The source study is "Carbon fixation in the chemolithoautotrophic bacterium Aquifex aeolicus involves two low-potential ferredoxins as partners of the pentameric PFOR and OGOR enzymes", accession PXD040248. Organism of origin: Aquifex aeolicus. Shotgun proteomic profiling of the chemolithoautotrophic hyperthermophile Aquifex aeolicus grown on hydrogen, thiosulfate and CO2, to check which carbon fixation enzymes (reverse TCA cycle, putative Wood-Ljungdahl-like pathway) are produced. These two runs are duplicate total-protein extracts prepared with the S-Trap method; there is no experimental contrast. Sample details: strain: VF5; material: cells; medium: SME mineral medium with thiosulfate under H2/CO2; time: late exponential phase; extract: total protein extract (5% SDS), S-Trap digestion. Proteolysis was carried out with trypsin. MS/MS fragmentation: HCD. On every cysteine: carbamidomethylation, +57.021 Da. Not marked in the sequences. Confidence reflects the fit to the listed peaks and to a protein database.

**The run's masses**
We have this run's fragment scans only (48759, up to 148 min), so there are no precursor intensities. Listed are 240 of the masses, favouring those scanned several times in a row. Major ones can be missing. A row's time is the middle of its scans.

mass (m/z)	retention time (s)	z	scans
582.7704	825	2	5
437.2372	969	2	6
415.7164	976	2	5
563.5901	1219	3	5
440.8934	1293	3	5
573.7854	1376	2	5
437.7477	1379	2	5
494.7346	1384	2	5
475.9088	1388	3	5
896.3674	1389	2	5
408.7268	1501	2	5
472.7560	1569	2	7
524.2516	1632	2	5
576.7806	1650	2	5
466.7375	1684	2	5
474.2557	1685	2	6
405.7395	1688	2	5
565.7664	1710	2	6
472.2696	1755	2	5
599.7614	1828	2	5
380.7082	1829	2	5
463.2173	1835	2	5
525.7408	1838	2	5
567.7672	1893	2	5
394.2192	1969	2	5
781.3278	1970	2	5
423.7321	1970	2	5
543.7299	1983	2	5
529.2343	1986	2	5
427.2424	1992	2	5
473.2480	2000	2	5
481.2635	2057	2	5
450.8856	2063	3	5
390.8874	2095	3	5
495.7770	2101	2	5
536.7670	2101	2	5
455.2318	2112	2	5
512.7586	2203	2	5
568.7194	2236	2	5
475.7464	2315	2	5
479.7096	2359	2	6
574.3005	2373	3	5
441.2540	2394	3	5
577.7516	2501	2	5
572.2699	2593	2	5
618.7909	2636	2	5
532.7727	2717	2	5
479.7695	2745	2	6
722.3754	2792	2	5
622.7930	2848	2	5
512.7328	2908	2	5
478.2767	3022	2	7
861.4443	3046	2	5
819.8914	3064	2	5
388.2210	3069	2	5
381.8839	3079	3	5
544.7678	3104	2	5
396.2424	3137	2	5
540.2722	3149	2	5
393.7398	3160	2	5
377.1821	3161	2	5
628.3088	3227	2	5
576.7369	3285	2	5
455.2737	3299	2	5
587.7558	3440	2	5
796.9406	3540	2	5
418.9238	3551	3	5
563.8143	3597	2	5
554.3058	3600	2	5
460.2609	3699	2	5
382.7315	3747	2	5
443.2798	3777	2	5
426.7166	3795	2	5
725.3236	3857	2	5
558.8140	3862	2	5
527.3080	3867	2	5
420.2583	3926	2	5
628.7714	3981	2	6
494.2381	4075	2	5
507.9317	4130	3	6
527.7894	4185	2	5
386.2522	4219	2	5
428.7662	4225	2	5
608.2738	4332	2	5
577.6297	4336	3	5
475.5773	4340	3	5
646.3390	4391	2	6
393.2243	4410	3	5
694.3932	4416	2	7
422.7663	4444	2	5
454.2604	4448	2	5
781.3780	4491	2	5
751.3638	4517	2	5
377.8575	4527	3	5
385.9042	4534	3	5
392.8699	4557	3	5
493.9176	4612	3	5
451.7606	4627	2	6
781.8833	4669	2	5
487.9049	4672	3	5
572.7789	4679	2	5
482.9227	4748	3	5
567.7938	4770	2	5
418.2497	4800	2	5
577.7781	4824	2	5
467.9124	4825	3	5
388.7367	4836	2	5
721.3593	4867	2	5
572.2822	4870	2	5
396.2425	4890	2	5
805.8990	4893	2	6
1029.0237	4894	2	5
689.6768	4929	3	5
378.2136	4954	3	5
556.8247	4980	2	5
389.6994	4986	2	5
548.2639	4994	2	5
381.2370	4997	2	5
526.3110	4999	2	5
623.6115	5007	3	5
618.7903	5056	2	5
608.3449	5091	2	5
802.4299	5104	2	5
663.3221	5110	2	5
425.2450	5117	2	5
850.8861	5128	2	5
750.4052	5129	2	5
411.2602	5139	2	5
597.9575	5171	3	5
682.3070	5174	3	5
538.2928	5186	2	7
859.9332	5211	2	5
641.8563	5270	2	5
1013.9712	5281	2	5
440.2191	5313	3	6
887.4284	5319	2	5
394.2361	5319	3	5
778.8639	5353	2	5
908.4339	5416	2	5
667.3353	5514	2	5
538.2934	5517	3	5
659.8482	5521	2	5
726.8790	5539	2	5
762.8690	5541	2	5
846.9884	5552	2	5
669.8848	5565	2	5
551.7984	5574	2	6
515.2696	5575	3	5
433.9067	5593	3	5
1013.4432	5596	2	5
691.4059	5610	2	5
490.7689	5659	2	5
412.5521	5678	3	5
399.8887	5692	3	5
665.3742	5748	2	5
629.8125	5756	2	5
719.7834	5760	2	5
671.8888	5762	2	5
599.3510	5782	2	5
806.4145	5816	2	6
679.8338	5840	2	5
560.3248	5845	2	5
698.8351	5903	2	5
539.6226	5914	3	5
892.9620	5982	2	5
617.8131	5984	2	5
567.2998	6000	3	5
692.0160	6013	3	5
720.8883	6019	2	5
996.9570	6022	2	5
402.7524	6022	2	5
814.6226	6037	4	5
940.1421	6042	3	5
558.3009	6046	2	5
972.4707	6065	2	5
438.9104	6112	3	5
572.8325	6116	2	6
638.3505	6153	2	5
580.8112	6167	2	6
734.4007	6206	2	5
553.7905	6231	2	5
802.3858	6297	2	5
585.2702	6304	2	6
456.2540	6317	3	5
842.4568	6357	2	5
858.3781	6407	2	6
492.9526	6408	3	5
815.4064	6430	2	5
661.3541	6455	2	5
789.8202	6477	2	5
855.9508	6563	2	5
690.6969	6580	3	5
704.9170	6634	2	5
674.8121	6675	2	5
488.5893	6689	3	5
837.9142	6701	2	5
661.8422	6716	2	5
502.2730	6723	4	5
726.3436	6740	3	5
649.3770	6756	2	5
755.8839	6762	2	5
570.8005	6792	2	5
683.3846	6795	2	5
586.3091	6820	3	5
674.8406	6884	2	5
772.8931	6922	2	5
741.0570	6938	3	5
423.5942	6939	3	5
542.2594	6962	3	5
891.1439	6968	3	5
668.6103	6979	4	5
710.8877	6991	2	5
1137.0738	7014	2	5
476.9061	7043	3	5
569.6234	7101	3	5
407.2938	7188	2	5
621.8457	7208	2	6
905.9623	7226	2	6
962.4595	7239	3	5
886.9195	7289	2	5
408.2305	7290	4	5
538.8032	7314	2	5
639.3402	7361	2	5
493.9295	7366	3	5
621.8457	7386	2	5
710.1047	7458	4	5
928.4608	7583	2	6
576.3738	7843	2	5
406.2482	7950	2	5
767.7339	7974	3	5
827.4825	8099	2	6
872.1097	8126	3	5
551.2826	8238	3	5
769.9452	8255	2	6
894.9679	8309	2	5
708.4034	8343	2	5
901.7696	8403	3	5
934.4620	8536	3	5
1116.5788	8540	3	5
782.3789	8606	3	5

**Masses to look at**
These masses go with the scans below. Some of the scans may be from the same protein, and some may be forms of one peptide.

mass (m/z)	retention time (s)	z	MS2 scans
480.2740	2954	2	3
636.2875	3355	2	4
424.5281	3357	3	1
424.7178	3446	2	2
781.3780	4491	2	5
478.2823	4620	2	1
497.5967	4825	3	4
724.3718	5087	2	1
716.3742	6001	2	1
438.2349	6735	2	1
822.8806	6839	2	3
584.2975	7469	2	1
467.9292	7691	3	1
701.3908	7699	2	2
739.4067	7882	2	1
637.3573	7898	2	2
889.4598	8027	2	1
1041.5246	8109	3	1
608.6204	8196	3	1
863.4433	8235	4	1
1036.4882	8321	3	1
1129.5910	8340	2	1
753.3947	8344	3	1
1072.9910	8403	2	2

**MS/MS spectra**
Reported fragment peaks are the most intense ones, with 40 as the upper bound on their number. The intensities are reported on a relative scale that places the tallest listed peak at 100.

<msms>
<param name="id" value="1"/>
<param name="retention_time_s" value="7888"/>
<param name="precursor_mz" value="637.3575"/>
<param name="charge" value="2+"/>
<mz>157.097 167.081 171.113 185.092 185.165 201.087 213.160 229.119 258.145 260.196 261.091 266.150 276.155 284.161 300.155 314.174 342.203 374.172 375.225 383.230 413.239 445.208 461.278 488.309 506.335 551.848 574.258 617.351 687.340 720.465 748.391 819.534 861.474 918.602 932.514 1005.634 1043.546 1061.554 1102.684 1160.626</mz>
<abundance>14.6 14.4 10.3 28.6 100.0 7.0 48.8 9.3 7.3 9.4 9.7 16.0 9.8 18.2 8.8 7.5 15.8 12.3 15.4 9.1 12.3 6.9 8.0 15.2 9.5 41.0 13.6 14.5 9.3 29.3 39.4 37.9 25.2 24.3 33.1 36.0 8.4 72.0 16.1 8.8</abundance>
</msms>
Interpretation: LVEAIMEIVEK
How sure: 0.99
Source protein: Phosphoribosylformylglycinamidine synthase subunit PurL (purL, O67691)
Fragment ions: a2 185.165, int EA 201.087, b2 213.160, int VE 229.119, y2-H2O 258.145, int ME 261.091, y2 276.155, int VEA 300.155, int EAI 314.174, b3 342.203, int IME 374.172, y3 375.225, b4 413.239, int EAIM 445.208, y4 488.309, y5 617.351, y6 748.391, y7 861.474, y8 932.514, y9-H2O 1043.546, y9 1061.554, y10 1160.626
Probable co-eluting peptide: VAPSVVTIFVIK, charge 2, m/z 636.90; its peaks: b2 171.113, y2 260.196, y4 506.335, y6 720.465, y7 819.534, y8 918.602, y9 1005.634, y10 1102.684

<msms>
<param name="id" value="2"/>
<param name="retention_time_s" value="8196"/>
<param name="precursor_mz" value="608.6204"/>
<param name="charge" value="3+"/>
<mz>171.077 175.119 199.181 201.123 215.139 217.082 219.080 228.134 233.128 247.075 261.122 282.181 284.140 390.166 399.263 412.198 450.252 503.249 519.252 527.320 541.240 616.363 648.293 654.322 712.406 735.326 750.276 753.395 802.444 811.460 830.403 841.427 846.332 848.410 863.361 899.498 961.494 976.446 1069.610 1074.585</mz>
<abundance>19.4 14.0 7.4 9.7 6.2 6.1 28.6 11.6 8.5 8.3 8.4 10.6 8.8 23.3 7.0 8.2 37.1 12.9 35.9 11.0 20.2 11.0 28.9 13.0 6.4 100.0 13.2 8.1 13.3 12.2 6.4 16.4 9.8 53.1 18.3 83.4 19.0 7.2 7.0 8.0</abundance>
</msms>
Interpretation: DMNPYEILLSESQER
How sure: 0.99
Source protein: Phosphoribosylformylglycinamidine synthase subunit PurL (purL, O67691)
Fragment ions: y1 175.119, int LS 201.123, int SE 217.082, a2 219.080, int PY-CO 233.128, b2 247.075, int PY 261.122, int PYE 390.166, int PYEI 503.249, y4 519.252, y5 648.293, y6 735.326, b6 750.276, y7-H2O 830.403, b7-NH3 846.332, y7 848.410, b7 863.361, y8 961.494, b8 976.446, y9 1074.585

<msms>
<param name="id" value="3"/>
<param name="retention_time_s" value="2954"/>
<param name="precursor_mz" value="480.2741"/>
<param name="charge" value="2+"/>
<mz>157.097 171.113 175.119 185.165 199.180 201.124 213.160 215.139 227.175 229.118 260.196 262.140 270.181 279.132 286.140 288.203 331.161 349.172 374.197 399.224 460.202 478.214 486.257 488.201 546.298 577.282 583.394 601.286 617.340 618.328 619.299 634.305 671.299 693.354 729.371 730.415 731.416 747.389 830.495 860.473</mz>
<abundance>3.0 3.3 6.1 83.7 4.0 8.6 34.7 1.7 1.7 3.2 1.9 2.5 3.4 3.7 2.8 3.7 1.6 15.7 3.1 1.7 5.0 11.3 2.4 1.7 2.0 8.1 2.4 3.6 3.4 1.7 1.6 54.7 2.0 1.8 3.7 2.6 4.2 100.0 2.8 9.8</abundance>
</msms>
Interpretation: VIIGVESDK
How sure: 0.99
Source protein: Phosphoribosylformylglycinamidine synthase subunit PurL (purL, O67691)
Fragment ions: int GV 157.097, int IG 171.113, a2 185.165, int II-CO 199.180, int VE-CO 201.124, b2 213.160, int II 227.175, int VE 229.118, y2 262.140, int IGV 270.181, int GVE 286.140, y3-H2O 331.161, y3 349.172, y7(2+) 374.197, int IGVE 399.224, y4-H2O 460.202, y4 478.214, y5 577.282, y6 634.305, y7-H2O 729.371, y7 747.389, y8 860.473

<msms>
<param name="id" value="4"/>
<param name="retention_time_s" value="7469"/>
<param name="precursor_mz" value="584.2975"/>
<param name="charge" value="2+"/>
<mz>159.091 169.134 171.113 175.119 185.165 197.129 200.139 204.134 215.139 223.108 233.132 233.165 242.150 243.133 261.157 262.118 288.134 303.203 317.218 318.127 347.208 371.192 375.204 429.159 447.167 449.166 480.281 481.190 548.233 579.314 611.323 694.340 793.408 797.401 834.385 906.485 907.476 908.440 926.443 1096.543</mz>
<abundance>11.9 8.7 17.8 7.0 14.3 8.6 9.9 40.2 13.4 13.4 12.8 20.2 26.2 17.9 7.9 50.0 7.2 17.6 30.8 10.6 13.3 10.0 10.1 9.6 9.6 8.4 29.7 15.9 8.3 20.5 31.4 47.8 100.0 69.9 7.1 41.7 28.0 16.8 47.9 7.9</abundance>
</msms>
Interpretation: AGLEWMYIGK
How sure: 0.99
Source protein: Phosphoribosylformylglycinamidine synthase subunit PurL (purL, O67691)
Fragment ions: immonium W 159.091, y2 204.134, b3 242.150, y3 317.218, b4 371.192, int EWM-H2O 429.159, int EWM 447.167, y4 480.281, int WMY 481.190, y5 611.323, y6 797.401, y7-H2O 908.440, y7 926.443, y9 1096.543
Probable co-eluting peptide: GGFIVDFEGVK, charge 2, m/z 584.31; its peaks: b3 262.118, y3 303.203, b4 375.204, y5 579.314, y6 694.340, y7 793.408

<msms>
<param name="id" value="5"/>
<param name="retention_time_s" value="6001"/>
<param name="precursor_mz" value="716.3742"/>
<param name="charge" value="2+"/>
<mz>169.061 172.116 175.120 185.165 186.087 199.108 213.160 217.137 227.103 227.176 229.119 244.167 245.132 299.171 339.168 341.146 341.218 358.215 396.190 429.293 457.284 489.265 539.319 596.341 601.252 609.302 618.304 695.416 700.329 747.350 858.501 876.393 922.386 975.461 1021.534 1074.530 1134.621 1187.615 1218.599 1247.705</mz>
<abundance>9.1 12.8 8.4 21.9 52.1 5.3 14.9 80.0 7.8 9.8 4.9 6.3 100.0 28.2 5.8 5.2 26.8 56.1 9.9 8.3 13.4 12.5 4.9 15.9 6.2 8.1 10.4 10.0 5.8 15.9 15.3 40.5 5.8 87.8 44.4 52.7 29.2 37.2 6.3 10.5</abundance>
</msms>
Interpretation: MLLVVEEENVEK
How sure: 0.99
Source protein: Phosphoribosylformylglycinamidine synthase subunit PurL (purL, O67691)
Fragment ions: int LV-CO 185.165, int LV 213.160, a2 217.137, int LL 227.176, int VE 229.119, b2 245.132, b3 358.215, b4 457.284, y4 489.265, y5 618.304, y6 747.350, y7 876.393, y8 975.461, y9 1074.530, y10 1187.615

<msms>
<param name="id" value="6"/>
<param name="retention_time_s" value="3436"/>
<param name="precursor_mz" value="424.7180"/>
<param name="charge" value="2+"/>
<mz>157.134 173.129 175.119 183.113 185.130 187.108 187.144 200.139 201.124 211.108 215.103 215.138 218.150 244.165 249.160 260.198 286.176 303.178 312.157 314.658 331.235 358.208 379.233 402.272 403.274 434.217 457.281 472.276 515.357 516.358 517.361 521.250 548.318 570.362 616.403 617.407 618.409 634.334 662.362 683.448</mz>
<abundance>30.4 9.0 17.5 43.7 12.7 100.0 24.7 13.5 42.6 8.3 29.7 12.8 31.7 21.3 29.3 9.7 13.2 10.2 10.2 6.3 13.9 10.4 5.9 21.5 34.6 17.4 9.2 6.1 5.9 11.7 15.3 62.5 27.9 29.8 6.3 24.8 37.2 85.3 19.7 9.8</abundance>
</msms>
Interpretation: DVLSMGAR
How sure: 0.99
Source protein: Phosphoribosylformylglycinamidine synthase subunit PurL (purL, O67691)
Fragment ions: y1 175.119, a2 187.108, b2 215.103, y3 303.178, y4 434.217, y5 521.250, y6 634.334

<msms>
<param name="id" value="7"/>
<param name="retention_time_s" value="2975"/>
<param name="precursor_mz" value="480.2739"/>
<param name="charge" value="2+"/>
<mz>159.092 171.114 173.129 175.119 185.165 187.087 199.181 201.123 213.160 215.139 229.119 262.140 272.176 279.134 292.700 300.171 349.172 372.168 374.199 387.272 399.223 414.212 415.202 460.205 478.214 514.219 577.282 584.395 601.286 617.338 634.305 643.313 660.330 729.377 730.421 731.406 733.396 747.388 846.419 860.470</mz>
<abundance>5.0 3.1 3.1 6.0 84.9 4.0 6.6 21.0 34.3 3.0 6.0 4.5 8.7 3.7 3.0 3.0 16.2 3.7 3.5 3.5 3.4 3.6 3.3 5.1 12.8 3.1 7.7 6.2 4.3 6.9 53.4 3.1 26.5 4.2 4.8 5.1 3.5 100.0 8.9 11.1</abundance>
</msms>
The same precursor as scan 3 and at about the same time. Recurring here: scan 3's y2, y3, y4, y5, y6, y7, y7(2+) and y8.
Interpretation: VIIGVESDK
How sure: 0.99
Source protein: Phosphoribosylformylglycinamidine synthase subunit PurL (purL, O67691)
Fragment ions: int IG 171.114, a2 185.165, int VE-CO 201.123, b2 213.160, int VE 229.119, y2 262.140, y3 349.172, y7(2+) 374.199, int IGVE 399.223, y4-H2O 460.205, y4 478.214, y5 577.282, y6 634.305, y7-H2O 729.377, y7 747.388, y8 860.470

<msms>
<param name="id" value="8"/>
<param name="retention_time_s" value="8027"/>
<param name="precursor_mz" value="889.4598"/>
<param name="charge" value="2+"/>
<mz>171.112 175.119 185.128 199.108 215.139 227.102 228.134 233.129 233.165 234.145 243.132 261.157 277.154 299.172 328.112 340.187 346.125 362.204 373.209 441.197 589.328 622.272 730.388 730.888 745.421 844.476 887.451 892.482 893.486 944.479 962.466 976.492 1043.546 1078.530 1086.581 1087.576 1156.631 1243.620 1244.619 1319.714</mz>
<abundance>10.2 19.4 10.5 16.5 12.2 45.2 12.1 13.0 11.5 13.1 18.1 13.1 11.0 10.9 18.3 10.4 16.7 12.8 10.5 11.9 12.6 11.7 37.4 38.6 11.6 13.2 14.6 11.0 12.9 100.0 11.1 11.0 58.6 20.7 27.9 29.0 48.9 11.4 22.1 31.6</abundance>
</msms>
Interpretation: ESELYLVGNLEENLR
How sure: 0.90
Source protein: Phosphoribosylformylglycinamidine synthase subunit PurL (purL, O67691)
Fragment ions: y1 175.119, b3-H2O 328.112, b3 346.125, b4-H2O 441.197, b5 622.272, y7 887.451, y8 944.479, y9 1043.546, y10 1156.631

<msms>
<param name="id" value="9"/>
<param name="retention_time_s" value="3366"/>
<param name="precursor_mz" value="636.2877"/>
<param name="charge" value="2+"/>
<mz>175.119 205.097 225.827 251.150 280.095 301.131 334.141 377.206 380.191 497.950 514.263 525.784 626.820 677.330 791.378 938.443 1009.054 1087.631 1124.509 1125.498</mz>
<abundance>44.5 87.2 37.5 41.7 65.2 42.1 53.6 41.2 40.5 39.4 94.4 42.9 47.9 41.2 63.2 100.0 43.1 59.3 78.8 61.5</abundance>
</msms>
Interpretation: FGEFNYHETK
How sure: 0.99
Source protein: Phosphoribosylformylglycinamidine synthase subunit PurL (purL, O67691)
Fragment ions: b2 205.097, int YH 301.131, b3 334.141, y3 377.206, y4 514.263, y5 677.330, y6 791.378, y7 938.443, y9 1124.509

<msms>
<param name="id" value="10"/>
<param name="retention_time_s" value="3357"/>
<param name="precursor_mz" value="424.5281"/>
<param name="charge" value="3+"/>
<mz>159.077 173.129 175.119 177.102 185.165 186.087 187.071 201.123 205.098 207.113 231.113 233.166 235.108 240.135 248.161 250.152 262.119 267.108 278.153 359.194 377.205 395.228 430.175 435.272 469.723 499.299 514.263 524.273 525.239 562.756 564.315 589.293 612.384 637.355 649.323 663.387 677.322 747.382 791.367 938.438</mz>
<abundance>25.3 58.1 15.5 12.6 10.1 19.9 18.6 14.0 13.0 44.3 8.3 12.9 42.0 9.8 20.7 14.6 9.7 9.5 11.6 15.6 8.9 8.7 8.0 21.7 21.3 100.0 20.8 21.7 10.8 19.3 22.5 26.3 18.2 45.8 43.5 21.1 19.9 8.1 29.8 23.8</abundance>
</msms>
Same neutral mass as scan 9, in a different charge state and at about the same time. The peaks in common include that scan's b2, y3, y4, y5, y6 and y7.
Interpretation: FGEFNYHETK
How sure: 0.99
Source protein: Phosphoribosylformylglycinamidine synthase subunit PurL (purL, O67691)
Fragment ions: a2 177.102, b2 205.098, y2 248.161, y3-H2O 359.194, y3 377.205, int YHE 430.175, y7(2+) 469.723, y4 514.263, y8-H2O(2+) 525.239, y9(2+) 562.756, y5 677.322, y6 791.367, y7 938.438

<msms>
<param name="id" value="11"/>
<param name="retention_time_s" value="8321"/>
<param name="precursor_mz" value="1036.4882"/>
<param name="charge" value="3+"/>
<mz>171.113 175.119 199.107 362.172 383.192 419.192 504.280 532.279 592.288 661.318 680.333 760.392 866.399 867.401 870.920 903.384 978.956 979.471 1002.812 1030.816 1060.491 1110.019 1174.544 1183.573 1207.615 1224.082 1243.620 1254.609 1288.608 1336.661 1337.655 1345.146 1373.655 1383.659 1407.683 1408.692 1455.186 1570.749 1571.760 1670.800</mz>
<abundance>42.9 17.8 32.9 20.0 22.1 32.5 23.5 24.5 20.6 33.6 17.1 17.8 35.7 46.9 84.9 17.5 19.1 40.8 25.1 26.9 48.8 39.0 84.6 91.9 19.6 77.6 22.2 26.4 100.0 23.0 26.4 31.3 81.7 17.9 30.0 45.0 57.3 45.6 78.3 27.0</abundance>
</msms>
Interpretation: TPYGLEVEVYTDERPDVFFFSENPTR
How sure: 0.90
Source protein: Phosphoribosylformylglycinamidine synthase subunit PurL (purL, O67691)
Fragment ions: a2 171.113, y1 175.119, b2 199.107, b3 362.172, b4 419.192, a5 504.280, b5 532.279, b6 661.318, b7 760.392, y14(2+) 870.920, y16(2+) 978.956, y8-H2O 979.471, y25(3+) 1002.812, precursor-NH3(3+) 1030.816, y17(2+) 1060.491, y18(2+) 1110.019, y19(2+) 1174.544, y20(2+) 1224.082, y10 1243.620, y21(2+) 1288.608, y22(2+) 1345.146, y23(2+) 1373.655, y24(2+) 1455.186

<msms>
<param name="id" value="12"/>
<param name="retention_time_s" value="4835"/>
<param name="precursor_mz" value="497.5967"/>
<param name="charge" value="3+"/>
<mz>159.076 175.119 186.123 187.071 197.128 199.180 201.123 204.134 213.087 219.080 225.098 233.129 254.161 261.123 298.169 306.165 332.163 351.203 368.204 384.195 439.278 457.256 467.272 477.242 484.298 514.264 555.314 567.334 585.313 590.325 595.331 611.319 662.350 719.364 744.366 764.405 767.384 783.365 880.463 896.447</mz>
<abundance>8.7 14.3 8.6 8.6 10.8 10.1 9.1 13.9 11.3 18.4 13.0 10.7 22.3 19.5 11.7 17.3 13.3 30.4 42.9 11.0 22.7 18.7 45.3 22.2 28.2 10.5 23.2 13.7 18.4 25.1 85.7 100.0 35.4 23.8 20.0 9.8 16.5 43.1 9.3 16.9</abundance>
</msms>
Interpretation: RPNVQIGDPYFGK
How sure: 0.99
Source protein: Phosphoribosylformylglycinamidine synthase subunit PurL (purL, O67691)
Fragment ions: y2-H2O 186.123, y2 204.134, int DP 213.087, int PY-CO 233.129, b2 254.161, int PY 261.123, b5(2+) 298.169, y5(2+) 306.165, y3 351.203, b3 368.204, a4 439.278, b4 467.272, y4 514.264, a5 567.334, b5 595.331, y5 611.319, y7 783.365, b8 880.463, y8 896.447

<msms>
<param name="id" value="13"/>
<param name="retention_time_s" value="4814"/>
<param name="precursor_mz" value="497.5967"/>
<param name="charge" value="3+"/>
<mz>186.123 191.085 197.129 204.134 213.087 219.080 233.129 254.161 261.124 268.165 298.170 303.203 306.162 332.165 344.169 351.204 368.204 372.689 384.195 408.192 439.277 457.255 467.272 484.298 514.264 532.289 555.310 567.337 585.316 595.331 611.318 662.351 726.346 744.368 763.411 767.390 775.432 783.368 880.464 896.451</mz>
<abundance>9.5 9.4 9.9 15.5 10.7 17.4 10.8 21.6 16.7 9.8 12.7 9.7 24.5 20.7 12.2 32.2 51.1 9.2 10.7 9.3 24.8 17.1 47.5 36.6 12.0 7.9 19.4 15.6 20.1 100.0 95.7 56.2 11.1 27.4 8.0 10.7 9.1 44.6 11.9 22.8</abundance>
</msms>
Same precursor as scan 12 and at about the same time. Recurring here: scan 12's b8, y2, y3, y4, y5, y5(2+), y7 and y8.
Interpretation: RPNVQIGDPYFGK
How sure: 0.99
Source protein: Phosphoribosylformylglycinamidine synthase subunit PurL (purL, O67691)
Fragment ions: y2-H2O 186.123, y2 204.134, int DP 213.087, int PY-CO 233.129, b2 254.161, int PY 261.124, b5(2+) 298.170, y5(2+) 306.162, y3 351.204, b3 368.204, int PYF 408.192, a4 439.277, b4 467.272, y4 514.264, a5 567.337, b5 595.331, y5 611.318, y6 726.346, y7 783.368, b8 880.464, y8 896.451

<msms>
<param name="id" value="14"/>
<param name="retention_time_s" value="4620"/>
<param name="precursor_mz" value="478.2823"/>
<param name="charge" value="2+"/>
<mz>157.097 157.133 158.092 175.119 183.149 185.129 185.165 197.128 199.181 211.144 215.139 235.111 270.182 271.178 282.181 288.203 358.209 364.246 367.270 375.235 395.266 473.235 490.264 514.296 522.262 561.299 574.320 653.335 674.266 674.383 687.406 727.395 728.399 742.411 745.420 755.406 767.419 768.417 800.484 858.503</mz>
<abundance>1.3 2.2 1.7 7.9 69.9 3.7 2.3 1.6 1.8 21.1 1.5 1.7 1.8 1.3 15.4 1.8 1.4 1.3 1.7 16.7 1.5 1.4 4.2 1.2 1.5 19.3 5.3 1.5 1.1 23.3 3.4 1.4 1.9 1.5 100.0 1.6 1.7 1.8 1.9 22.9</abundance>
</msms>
Interpretation: PIALADSLR
How sure: 0.99
Source protein: Phosphoribosylformylglycinamidine synthase subunit PurL (purL, O67691)
Fragment ions: int IA-CO 157.133, y1-NH3 158.092, y1 175.119, a2 183.149, int IA 185.129, b2 211.144, y2-NH3 271.178, b3 282.181, y2 288.203, y3-NH3 358.209, a4 367.270, y3 375.235, b4 395.266, y4-NH3 473.235, y4 490.264, y5 561.299, y6 674.383, y7-NH3 728.399, y7 745.420, y8 858.503

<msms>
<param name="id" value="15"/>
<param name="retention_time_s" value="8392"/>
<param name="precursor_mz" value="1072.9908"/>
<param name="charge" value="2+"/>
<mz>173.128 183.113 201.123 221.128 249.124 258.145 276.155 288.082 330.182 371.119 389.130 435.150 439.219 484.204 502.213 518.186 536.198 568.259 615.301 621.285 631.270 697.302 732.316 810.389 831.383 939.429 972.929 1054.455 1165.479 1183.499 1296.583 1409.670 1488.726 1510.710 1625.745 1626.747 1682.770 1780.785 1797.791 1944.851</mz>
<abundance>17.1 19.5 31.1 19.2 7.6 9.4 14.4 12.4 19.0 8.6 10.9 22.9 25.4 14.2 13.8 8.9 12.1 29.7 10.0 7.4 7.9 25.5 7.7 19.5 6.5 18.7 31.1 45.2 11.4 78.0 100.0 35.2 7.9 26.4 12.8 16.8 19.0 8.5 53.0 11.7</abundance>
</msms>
Interpretation: VTFN[Deamidated]GDTLLEDELEEYEK
How sure: 0.99
Source protein: Phosphoribosylformylglycinamidine synthase subunit PurL (purL, O67691)
Fragment ions: a2 173.128, b2-H2O 183.113, b2 201.123, int TF-CO 221.128, int TF 249.124, y2-H2O 258.145, y2 276.155, int N[Deamidated]GD 288.082, b3-H2O 330.182, int N[Deamidated]GDT 389.130, int FN[Deamidated]GD 435.150, y3 439.219, y4 568.259, y5 697.302, y6 810.389, b8-H2O 831.383, y7 939.429, y16(2+) 972.929, y8 1054.455, y9-H2O 1165.479, y9 1183.499, y10 1296.583, y11 1409.670, y12 1510.710, y13 1625.745, y13 13C 1626.747, y14 1682.770, y15 1797.791, y16 1944.851

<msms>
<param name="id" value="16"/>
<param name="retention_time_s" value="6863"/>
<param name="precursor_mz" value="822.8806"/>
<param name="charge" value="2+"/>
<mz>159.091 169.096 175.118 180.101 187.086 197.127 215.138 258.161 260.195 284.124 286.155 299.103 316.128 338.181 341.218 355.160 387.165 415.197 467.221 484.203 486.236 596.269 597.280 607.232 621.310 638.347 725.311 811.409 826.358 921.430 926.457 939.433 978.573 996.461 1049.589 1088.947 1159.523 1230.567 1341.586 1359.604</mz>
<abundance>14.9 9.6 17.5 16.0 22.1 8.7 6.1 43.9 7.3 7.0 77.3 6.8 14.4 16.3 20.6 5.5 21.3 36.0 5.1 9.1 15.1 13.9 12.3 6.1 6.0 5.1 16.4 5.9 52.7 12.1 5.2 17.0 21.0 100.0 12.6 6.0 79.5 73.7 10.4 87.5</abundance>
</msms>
Interpretation: VWEAYGLTEEEYR
How sure: 0.99
Source protein: Phosphoribosylformylglycinamidine synthase subunit PurL (purL, O67691)
Fragment ions: immonium W 159.091, y1 175.118, int LT-H2O 197.127, int LT 215.138, a2 258.161, b2 286.155, int WE 316.128, y2 338.181, int WEA 387.165, b3 415.197, y3 467.221, b4 486.236, y4 596.269, y5 725.311, y6 826.358, y7-H2O 921.430, y7 939.433, y8 996.461, y9 1159.523, y10 1230.567, y11-H2O 1341.586, y11 1359.604

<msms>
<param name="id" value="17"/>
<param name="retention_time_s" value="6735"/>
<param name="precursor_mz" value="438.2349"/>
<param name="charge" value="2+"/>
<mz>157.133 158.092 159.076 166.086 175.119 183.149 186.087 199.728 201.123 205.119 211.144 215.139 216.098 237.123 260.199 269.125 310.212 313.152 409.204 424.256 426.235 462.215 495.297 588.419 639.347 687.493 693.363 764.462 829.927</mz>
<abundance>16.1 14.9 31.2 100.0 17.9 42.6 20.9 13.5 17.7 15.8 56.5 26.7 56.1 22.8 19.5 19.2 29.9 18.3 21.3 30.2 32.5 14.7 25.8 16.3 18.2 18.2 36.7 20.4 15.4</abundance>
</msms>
Interpretation: TNPLVNAF
How sure: 0.98
Source protein: Phosphoribosylformylglycinamidine synthase subunit PurL (purL, O67691)
Fragment ions: y1 166.086, b2 216.098, y2 237.123, int PLV 310.212, b3 313.152, int NPLV 424.256, b4 426.235, b6 639.347, b7-NH3 693.363

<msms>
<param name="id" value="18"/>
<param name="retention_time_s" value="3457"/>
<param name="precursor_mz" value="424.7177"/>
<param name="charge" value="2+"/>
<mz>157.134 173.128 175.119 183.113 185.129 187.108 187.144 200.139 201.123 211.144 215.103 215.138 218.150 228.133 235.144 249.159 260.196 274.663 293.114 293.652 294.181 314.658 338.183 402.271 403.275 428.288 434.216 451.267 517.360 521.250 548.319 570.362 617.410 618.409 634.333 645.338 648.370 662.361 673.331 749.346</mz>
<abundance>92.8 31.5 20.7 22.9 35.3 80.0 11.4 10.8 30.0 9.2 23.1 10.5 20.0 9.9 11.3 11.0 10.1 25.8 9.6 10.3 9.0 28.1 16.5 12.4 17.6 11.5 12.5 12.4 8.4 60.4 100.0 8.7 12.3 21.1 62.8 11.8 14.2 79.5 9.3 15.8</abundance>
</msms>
Same precursor as scan 6 and at about the same time. Recurring here: that scan's b2, y1, y4, y5 and y6.
Interpretation: DVLSMGAR
How sure: 0.98
Source protein: Phosphoribosylformylglycinamidine synthase subunit PurL (purL, O67691)
Fragment ions: y1 175.119, a2 187.108, b2 215.103, y4 434.216, y5 521.250, y6 634.333

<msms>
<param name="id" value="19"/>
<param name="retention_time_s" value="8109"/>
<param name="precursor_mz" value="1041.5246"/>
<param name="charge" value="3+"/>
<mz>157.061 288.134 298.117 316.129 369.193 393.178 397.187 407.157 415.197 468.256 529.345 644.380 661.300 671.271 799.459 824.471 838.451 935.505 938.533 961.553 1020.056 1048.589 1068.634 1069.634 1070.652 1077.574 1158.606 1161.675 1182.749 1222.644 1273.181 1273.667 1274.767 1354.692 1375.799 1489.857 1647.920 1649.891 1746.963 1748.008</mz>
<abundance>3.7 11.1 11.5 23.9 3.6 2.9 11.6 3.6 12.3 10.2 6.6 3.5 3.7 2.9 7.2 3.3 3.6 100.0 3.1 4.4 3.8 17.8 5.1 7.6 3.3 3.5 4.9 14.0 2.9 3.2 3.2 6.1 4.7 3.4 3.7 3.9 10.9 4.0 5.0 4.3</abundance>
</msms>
Interpretation: EWVYTQYDYQVGTNTLLIPGHDAAVLR
How sure: 0.99
Source protein: Phosphoribosylformylglycinamidine synthase subunit PurL (purL, O67691)
Fragment ions: a2 288.134, b2-H2O 298.117, b2 316.129, int YTQ 393.178, b3-H2O 397.187, int QYD 407.157, b3 415.197, y9(2+) 468.256, y5 529.345, y6 644.380, b5-H2O 661.300, y16(2+) 824.471, y8 838.451, y9 935.505, y10 1048.589, y21(2+) 1158.606, y11 1161.675, y22(2+) 1222.644, y12 1274.767, y24(2+) 1354.692, y13 1375.799, y14 1489.857, y16 1647.920, y17 1746.963

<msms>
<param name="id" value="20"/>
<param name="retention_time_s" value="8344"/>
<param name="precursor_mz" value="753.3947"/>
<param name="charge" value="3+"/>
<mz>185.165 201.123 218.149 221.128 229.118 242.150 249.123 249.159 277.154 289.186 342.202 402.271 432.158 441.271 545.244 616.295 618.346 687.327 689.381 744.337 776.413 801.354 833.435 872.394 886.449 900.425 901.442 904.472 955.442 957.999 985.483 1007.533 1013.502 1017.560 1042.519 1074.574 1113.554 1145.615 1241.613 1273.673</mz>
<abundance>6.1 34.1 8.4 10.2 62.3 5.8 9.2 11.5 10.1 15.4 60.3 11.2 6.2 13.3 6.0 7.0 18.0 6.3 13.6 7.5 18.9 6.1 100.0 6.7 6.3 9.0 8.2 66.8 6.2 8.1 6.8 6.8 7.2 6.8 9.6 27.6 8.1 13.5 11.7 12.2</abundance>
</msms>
Interpretation: DLIVGMQDLGAAGLAGSASEIAAK
How sure: 0.99
Source protein: Phosphoribosylformylglycinamidine synthase subunit PurL (purL, O67691)
Fragment ions: a2 201.123, y2 218.149, b2 229.118, int LGA 242.150, y3 289.186, b3 342.202, y4 402.271, b4 441.271, y6 618.346, y7 689.381, y8 776.413, y9 833.435, y10 904.472, y11 1017.560, b10 1042.519, y12 1074.574, b11 1113.554, y13 1145.615, b13 1241.613, y15 1273.673

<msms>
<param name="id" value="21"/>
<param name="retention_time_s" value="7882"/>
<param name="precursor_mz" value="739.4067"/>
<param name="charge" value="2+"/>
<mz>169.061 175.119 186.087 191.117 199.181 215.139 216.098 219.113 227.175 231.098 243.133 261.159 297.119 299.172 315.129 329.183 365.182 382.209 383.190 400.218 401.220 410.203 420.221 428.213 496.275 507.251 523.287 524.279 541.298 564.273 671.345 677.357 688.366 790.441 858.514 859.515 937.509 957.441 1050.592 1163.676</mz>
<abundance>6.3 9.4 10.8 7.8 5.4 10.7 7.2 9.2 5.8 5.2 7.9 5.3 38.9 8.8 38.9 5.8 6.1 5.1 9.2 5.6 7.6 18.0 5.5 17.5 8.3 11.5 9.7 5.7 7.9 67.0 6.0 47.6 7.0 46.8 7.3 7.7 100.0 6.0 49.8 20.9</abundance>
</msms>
Interpretation: EGQLLFLIGSSTGR
How sure: 0.99
Source protein: Phosphoribosylformylglycinamidine synthase subunit PurL (purL, O67691)
Fragment ions: b2-H2O 169.061, y1 175.119, int GQ 186.087, int LL-CO 199.181, int LL 227.175, int LF 261.159, b3-H2O 297.119, int GQL 299.172, b3 315.129, a4 400.218, b4-H2O 410.203, y4 420.221, b4 428.213, y5 507.251, b5-H2O 523.287, b5 541.298, y6 564.273, b6-NH3 671.345, y7 677.357, b6 688.366, y8 790.441, y9 937.509, y10 1050.592, y11 1163.676

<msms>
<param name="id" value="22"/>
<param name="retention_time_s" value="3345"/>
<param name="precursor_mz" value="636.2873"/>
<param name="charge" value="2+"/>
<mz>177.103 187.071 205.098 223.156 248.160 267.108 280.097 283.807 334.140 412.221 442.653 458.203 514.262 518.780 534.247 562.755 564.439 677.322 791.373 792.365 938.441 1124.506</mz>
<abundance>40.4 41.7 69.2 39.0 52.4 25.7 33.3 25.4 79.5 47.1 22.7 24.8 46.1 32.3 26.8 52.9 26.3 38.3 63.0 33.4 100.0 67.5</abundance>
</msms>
Same precursor as scan 9 and at about the same time. The peaks in common include that scan's b2, b3, y4, y5, y6, y7 and y9.
Interpretation: FGEFNYHETK
How sure: 0.99
Source protein: Phosphoribosylformylglycinamidine synthase subunit PurL (purL, O67691)
Fragment ions: a2 177.103, int GE 187.071, b2 205.098, y2 248.160, int HE 267.108, b3 334.140, y4 514.262, y8(2+) 534.247, y9(2+) 562.755, y5 677.322, y6 791.373, y7 938.441, y9 1124.506

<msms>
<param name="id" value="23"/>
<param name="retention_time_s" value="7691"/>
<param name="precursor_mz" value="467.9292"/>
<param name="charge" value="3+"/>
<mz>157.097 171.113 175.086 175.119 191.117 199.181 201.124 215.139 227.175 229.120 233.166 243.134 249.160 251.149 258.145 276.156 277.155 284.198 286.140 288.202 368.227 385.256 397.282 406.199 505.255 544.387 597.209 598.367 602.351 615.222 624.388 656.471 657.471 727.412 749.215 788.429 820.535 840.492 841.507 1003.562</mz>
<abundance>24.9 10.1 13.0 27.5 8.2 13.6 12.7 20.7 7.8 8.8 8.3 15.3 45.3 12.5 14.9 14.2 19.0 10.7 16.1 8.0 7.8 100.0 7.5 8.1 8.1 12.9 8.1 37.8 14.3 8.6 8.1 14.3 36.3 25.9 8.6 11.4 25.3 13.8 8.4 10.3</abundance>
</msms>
Interpretation: GVELYLENVPLR
How sure: 0.99
Source protein: Phosphoribosylformylglycinamidine synthase subunit PurL (purL, O67691)
Fragment ions: b2 157.097, y1 175.119, int VE-CO 201.124, int EL-CO 215.139, int VE 229.120, int EL 243.134, int LY-CO 249.160, a3 258.145, int LY 277.155, b3 286.140, y2 288.202, y3-NH3 368.227, y3 385.256, int ELY 406.199, y5 598.367, y6 727.412, y7 840.492, y8 1003.562

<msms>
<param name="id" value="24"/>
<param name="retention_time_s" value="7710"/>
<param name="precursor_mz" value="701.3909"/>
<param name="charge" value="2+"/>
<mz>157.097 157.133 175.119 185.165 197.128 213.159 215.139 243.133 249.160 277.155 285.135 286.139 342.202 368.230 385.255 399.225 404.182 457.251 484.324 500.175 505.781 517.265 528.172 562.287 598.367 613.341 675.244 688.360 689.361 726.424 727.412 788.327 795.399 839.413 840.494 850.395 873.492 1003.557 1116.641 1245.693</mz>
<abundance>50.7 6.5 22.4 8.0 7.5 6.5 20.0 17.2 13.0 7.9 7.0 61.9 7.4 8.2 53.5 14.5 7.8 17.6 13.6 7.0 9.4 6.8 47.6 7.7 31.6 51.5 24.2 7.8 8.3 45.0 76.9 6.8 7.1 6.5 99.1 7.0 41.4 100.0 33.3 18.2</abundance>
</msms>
Same neutral mass as scan 23, in a different charge state and at about the same time. Recurring here: scan 23's b2, b3, y1, y3, y5, y6, y7 and y8.
Interpretation: GVELYLENVPLR
How sure: 0.99
Source protein: Phosphoribosylformylglycinamidine synthase subunit PurL (purL, O67691)
Fragment ions: b2 157.097, y1 175.119, int VP 197.128, int EL-CO 215.139, int EL 243.133, int LY-CO 249.160, int LY 277.155, b3 286.139, int VEL 342.202, y3-NH3 368.230, y3 385.255, b4 399.225, y4 484.324, b5 562.287, y5 598.367, y6 727.412, y7 840.494, y8 1003.557, y9 1116.641, y10 1245.693

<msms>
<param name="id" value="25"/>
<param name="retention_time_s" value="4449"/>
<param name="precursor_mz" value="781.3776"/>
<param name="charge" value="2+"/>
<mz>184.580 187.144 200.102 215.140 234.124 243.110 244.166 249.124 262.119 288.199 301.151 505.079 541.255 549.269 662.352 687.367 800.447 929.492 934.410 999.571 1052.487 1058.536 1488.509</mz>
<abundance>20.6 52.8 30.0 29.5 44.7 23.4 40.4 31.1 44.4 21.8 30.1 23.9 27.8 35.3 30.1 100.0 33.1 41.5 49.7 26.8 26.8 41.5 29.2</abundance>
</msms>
Interpretation: NFNQEELPQTDVK
How sure: 0.90
Source protein: Phosphoribosylformylglycinamidine synthase subunit PurL (purL, O67691)
Fragment ions: a2 234.124, b2 262.119, y6 687.367, y7 800.447, y8 929.492, y9 1058.536

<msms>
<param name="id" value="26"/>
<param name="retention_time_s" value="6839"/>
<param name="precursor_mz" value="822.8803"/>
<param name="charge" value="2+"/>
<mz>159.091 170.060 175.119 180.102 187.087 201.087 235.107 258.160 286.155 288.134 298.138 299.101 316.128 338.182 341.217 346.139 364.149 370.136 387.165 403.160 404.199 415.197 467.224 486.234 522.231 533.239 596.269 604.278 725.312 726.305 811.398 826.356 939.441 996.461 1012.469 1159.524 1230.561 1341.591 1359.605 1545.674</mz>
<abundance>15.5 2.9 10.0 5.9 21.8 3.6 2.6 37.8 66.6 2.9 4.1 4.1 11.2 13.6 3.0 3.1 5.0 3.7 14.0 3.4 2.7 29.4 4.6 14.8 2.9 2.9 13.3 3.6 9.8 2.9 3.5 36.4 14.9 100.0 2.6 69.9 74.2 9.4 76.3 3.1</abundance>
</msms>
The same precursor as scan 16 and at about the same time. Recurring here: that scan's y4, y5, y6, y7, y8, y9, y10 and y11.
Interpretation: VWEAYGLTEEEYR
How sure: 0.99
Source protein: Phosphoribosylformylglycinamidine synthase subunit PurL (purL, O67691)
Fragment ions: immonium W 159.091, y1 175.119, int EA 201.087, int AY 235.107, a2 258.160, b2 286.155, int WE-CO 288.134, int WE 316.128, y2 338.182, int EAY-H2O 346.139, int EAY 364.149, int WEA 387.165, b3 415.197, y3 467.224, b4 486.234, y4 596.269, y5 725.312, y6 826.356, y7 939.441, y8 996.461, y9 1159.524, y10 1230.561, y11-H2O 1341.591, y11 1359.605, y12 1545.674

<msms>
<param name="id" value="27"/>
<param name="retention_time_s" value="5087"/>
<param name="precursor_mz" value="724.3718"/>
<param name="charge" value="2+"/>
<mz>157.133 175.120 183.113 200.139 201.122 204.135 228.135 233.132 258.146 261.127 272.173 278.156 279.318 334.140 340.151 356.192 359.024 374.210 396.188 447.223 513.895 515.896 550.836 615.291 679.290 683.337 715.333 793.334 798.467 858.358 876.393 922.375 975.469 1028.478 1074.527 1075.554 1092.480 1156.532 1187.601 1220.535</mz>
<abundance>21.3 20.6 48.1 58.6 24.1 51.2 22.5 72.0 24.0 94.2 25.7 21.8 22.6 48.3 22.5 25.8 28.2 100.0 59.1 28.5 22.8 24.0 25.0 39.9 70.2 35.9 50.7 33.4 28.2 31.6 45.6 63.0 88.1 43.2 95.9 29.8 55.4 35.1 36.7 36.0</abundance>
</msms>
Against scan 5, this peptide measures about 16.00 Da heavier. Recurring here: that scan's y7, y8, y9 and y10. Shifted by that mass: scan 5's b2 to 261.127, b3 to 374.210.
Interpretation: M[Oxidation]LLVVEEENVEK
How sure: 0.90
Source protein: Phosphoribosylformylglycinamidine synthase subunit PurL (purL, O67691)
Fragment ions: a2 233.132, y2-H2O 258.146, b2 261.127, b3 374.210, y7 876.393, y8 975.469, y9 1074.527, y10 1187.601
Probable co-eluting peptide: QVQGLENPM[Oxidation]EMR, charge 2, m/z 724.34; its peaks: y1 175.120, b2 228.135, b3 356.192, y5 679.290, y6 793.334, y7 922.375, y9 1092.480, y10 1220.535

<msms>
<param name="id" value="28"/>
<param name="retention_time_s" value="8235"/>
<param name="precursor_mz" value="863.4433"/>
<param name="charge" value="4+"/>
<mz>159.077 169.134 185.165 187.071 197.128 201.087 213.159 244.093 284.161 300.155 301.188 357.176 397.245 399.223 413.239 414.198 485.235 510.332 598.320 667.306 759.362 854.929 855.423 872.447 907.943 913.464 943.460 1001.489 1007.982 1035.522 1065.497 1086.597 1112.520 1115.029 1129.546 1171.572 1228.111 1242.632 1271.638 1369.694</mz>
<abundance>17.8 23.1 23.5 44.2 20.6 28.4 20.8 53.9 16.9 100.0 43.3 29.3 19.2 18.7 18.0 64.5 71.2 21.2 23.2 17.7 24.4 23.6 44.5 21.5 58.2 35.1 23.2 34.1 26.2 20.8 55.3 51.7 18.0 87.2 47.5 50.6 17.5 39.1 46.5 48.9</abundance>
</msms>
Interpretation: GELVAELPVSLIVDEAPVYDRPYKEPEYMK isolated at M+1
How sure: 0.90
Source protein: Phosphoribosylformylglycinamidine synthase subunit PurL (purL, O67691)
Fragment ions: a2 159.077, int PV-CO 169.134, int LV-CO 185.165, b2 187.071, int PV 197.128, int AE 201.087, int LV 213.159, int PVS 284.161, b3 300.155, int LPVS 397.245, b4 399.223, int ELVA 413.239, int PVSLI 510.332, y5 667.306, y14(2+) 907.943, y23(3+) 913.464, y15(2+) 943.460, y16(2+) 1007.982, y17(2+) 1065.497, y18(2+) 1115.029, y19(2+) 1171.572, y20(2+) 1228.111, y21(2+) 1271.638, y23(2+) 1369.694

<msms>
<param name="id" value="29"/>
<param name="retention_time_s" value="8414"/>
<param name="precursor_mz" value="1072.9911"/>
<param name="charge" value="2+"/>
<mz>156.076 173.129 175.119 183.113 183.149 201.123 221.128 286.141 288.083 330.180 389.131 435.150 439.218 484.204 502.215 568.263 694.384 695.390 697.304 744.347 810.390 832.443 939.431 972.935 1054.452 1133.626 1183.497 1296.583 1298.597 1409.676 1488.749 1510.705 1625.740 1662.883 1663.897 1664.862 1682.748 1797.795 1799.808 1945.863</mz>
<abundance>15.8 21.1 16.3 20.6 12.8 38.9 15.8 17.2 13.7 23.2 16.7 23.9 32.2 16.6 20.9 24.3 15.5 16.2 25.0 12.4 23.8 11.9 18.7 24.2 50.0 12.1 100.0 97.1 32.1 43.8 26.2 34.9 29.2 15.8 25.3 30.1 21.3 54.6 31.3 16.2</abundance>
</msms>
Same precursor as scan 15 and at about the same time. Shared peaks include scan 15's y9, y10, y11, y12, y13, y14, y15 and y16(2+).
Interpretation: VTFN[Deamidated]GDTLLEDELEEYEK
How sure: 0.90
Source protein: Phosphoribosylformylglycinamidine synthase subunit PurL (purL, O67691)
Fragment ions: a2 173.129, b2-H2O 183.113, b2 201.123, int N[Deamidated]GD 288.083, b3-H2O 330.180, int N[Deamidated]GDT 389.131, int FN[Deamidated]GD 435.150, y3 439.218, y4 568.263, y5 697.304, y6 810.390, y7 939.431, y16(2+) 972.935, y8 1054.452, y9 1183.497, y10 1296.583, y11 1409.676, y12 1510.705, y13 1625.740, y14 1682.748, y15 1797.795

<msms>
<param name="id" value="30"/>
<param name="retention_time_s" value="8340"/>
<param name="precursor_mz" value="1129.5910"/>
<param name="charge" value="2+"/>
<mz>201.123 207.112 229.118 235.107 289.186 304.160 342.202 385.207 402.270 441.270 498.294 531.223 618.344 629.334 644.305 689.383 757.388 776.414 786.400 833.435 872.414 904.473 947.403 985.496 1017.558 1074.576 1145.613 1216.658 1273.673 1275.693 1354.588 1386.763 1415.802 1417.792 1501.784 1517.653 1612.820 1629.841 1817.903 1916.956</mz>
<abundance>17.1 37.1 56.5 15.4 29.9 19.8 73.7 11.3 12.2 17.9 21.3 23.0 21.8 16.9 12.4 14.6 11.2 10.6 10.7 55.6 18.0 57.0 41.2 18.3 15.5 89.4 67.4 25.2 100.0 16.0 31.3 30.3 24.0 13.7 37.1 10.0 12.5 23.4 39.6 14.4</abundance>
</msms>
Same neutral mass as scan 20, at another charge and at about the same time. Recurring here: that scan's y7, y8, y9, y10, y11, y12, y13 and y15.
Interpretation: DLIVGMQDLGAAGLAGSASEIAAK
How sure: 0.99
Source protein: Phosphoribosylformylglycinamidine synthase subunit PurL (purL, O67691)
Fragment ions: a2 201.123, b2 229.118, y3 289.186, b3 342.202, int EIAA 385.207, y4 402.270, b4 441.270, b5 498.294, y6 618.344, b6 629.334, y7 689.383, b7 757.388, y8 776.414, y9 833.435, b8 872.414, y10 904.473, b9 985.496, y11 1017.558, y12 1074.576, y13 1145.613, y14 1216.658, y15 1273.673, y16 1386.763, y17 1501.784, y18-NH3 1612.820, y18 1629.841, y20 1817.903, y21 1916.956

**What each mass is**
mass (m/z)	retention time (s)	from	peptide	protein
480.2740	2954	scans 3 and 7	VIIGVESDK	purL
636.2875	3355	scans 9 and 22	FGEFNYHETK	purL
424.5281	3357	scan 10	FGEFNYHETK	purL
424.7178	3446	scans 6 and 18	DVLSMGAR	purL
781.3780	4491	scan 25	NFNQEELPQTDVK	purL
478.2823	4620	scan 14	PIALADSLR	purL
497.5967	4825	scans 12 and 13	RPNVQIGDPYFGK	purL
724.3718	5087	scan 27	M[Oxidation]LLVVEEENVEK	purL
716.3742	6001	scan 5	MLLVVEEENVEK	purL
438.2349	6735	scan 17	TNPLVNAF	purL
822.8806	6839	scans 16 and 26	VWEAYGLTEEEYR	purL
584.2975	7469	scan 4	AGLEWMYIGK	purL
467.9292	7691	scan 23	GVELYLENVPLR	purL
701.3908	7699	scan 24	GVELYLENVPLR	purL
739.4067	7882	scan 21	EGQLLFLIGSSTGR	purL
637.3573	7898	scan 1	LVEAIMEIVEK	purL
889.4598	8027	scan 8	ESELYLVGNLEENLR	purL
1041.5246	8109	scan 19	EWVYTQYDYQVGTNTLLIPGHDAAVLR	purL
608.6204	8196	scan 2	DMNPYEILLSESQER	purL
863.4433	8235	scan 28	GELVAELPVSLIVDEAPVYDRPYKEPEYMK isolated at M+1	purL
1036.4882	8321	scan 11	TPYGLEVEVYTDERPDVFFFSENPTR	purL
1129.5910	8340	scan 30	DLIVGMQDLGAAGLAGSASEIAAK	purL
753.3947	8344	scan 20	DLIVGMQDLGAAGLAGSASEIAAK	purL
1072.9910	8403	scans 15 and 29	VTFN[Deamidated]GDTLLEDELEEYEK	purL

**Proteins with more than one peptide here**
- Scans 1, 2, 3, 4, 5, 6, 7, 8, 9, 10, 11, 12, 13, 14, 15, 16, 17, 18, 19, 20, 21, 22, 23, 24, 25, 26, 27, 28, 29 and 30: 20 peptides of Phosphoribosylformylglycinamidine synthase subunit PurL (purL, O67691). These scans cover residues 4-16, 109-135, 169-176, 194-207, 228-240, 242-276, 280-291, 294-320, 350-379, 383-395, 411-437, 574-588, 652-686, 697-706 and 715-732 of its 745 residues.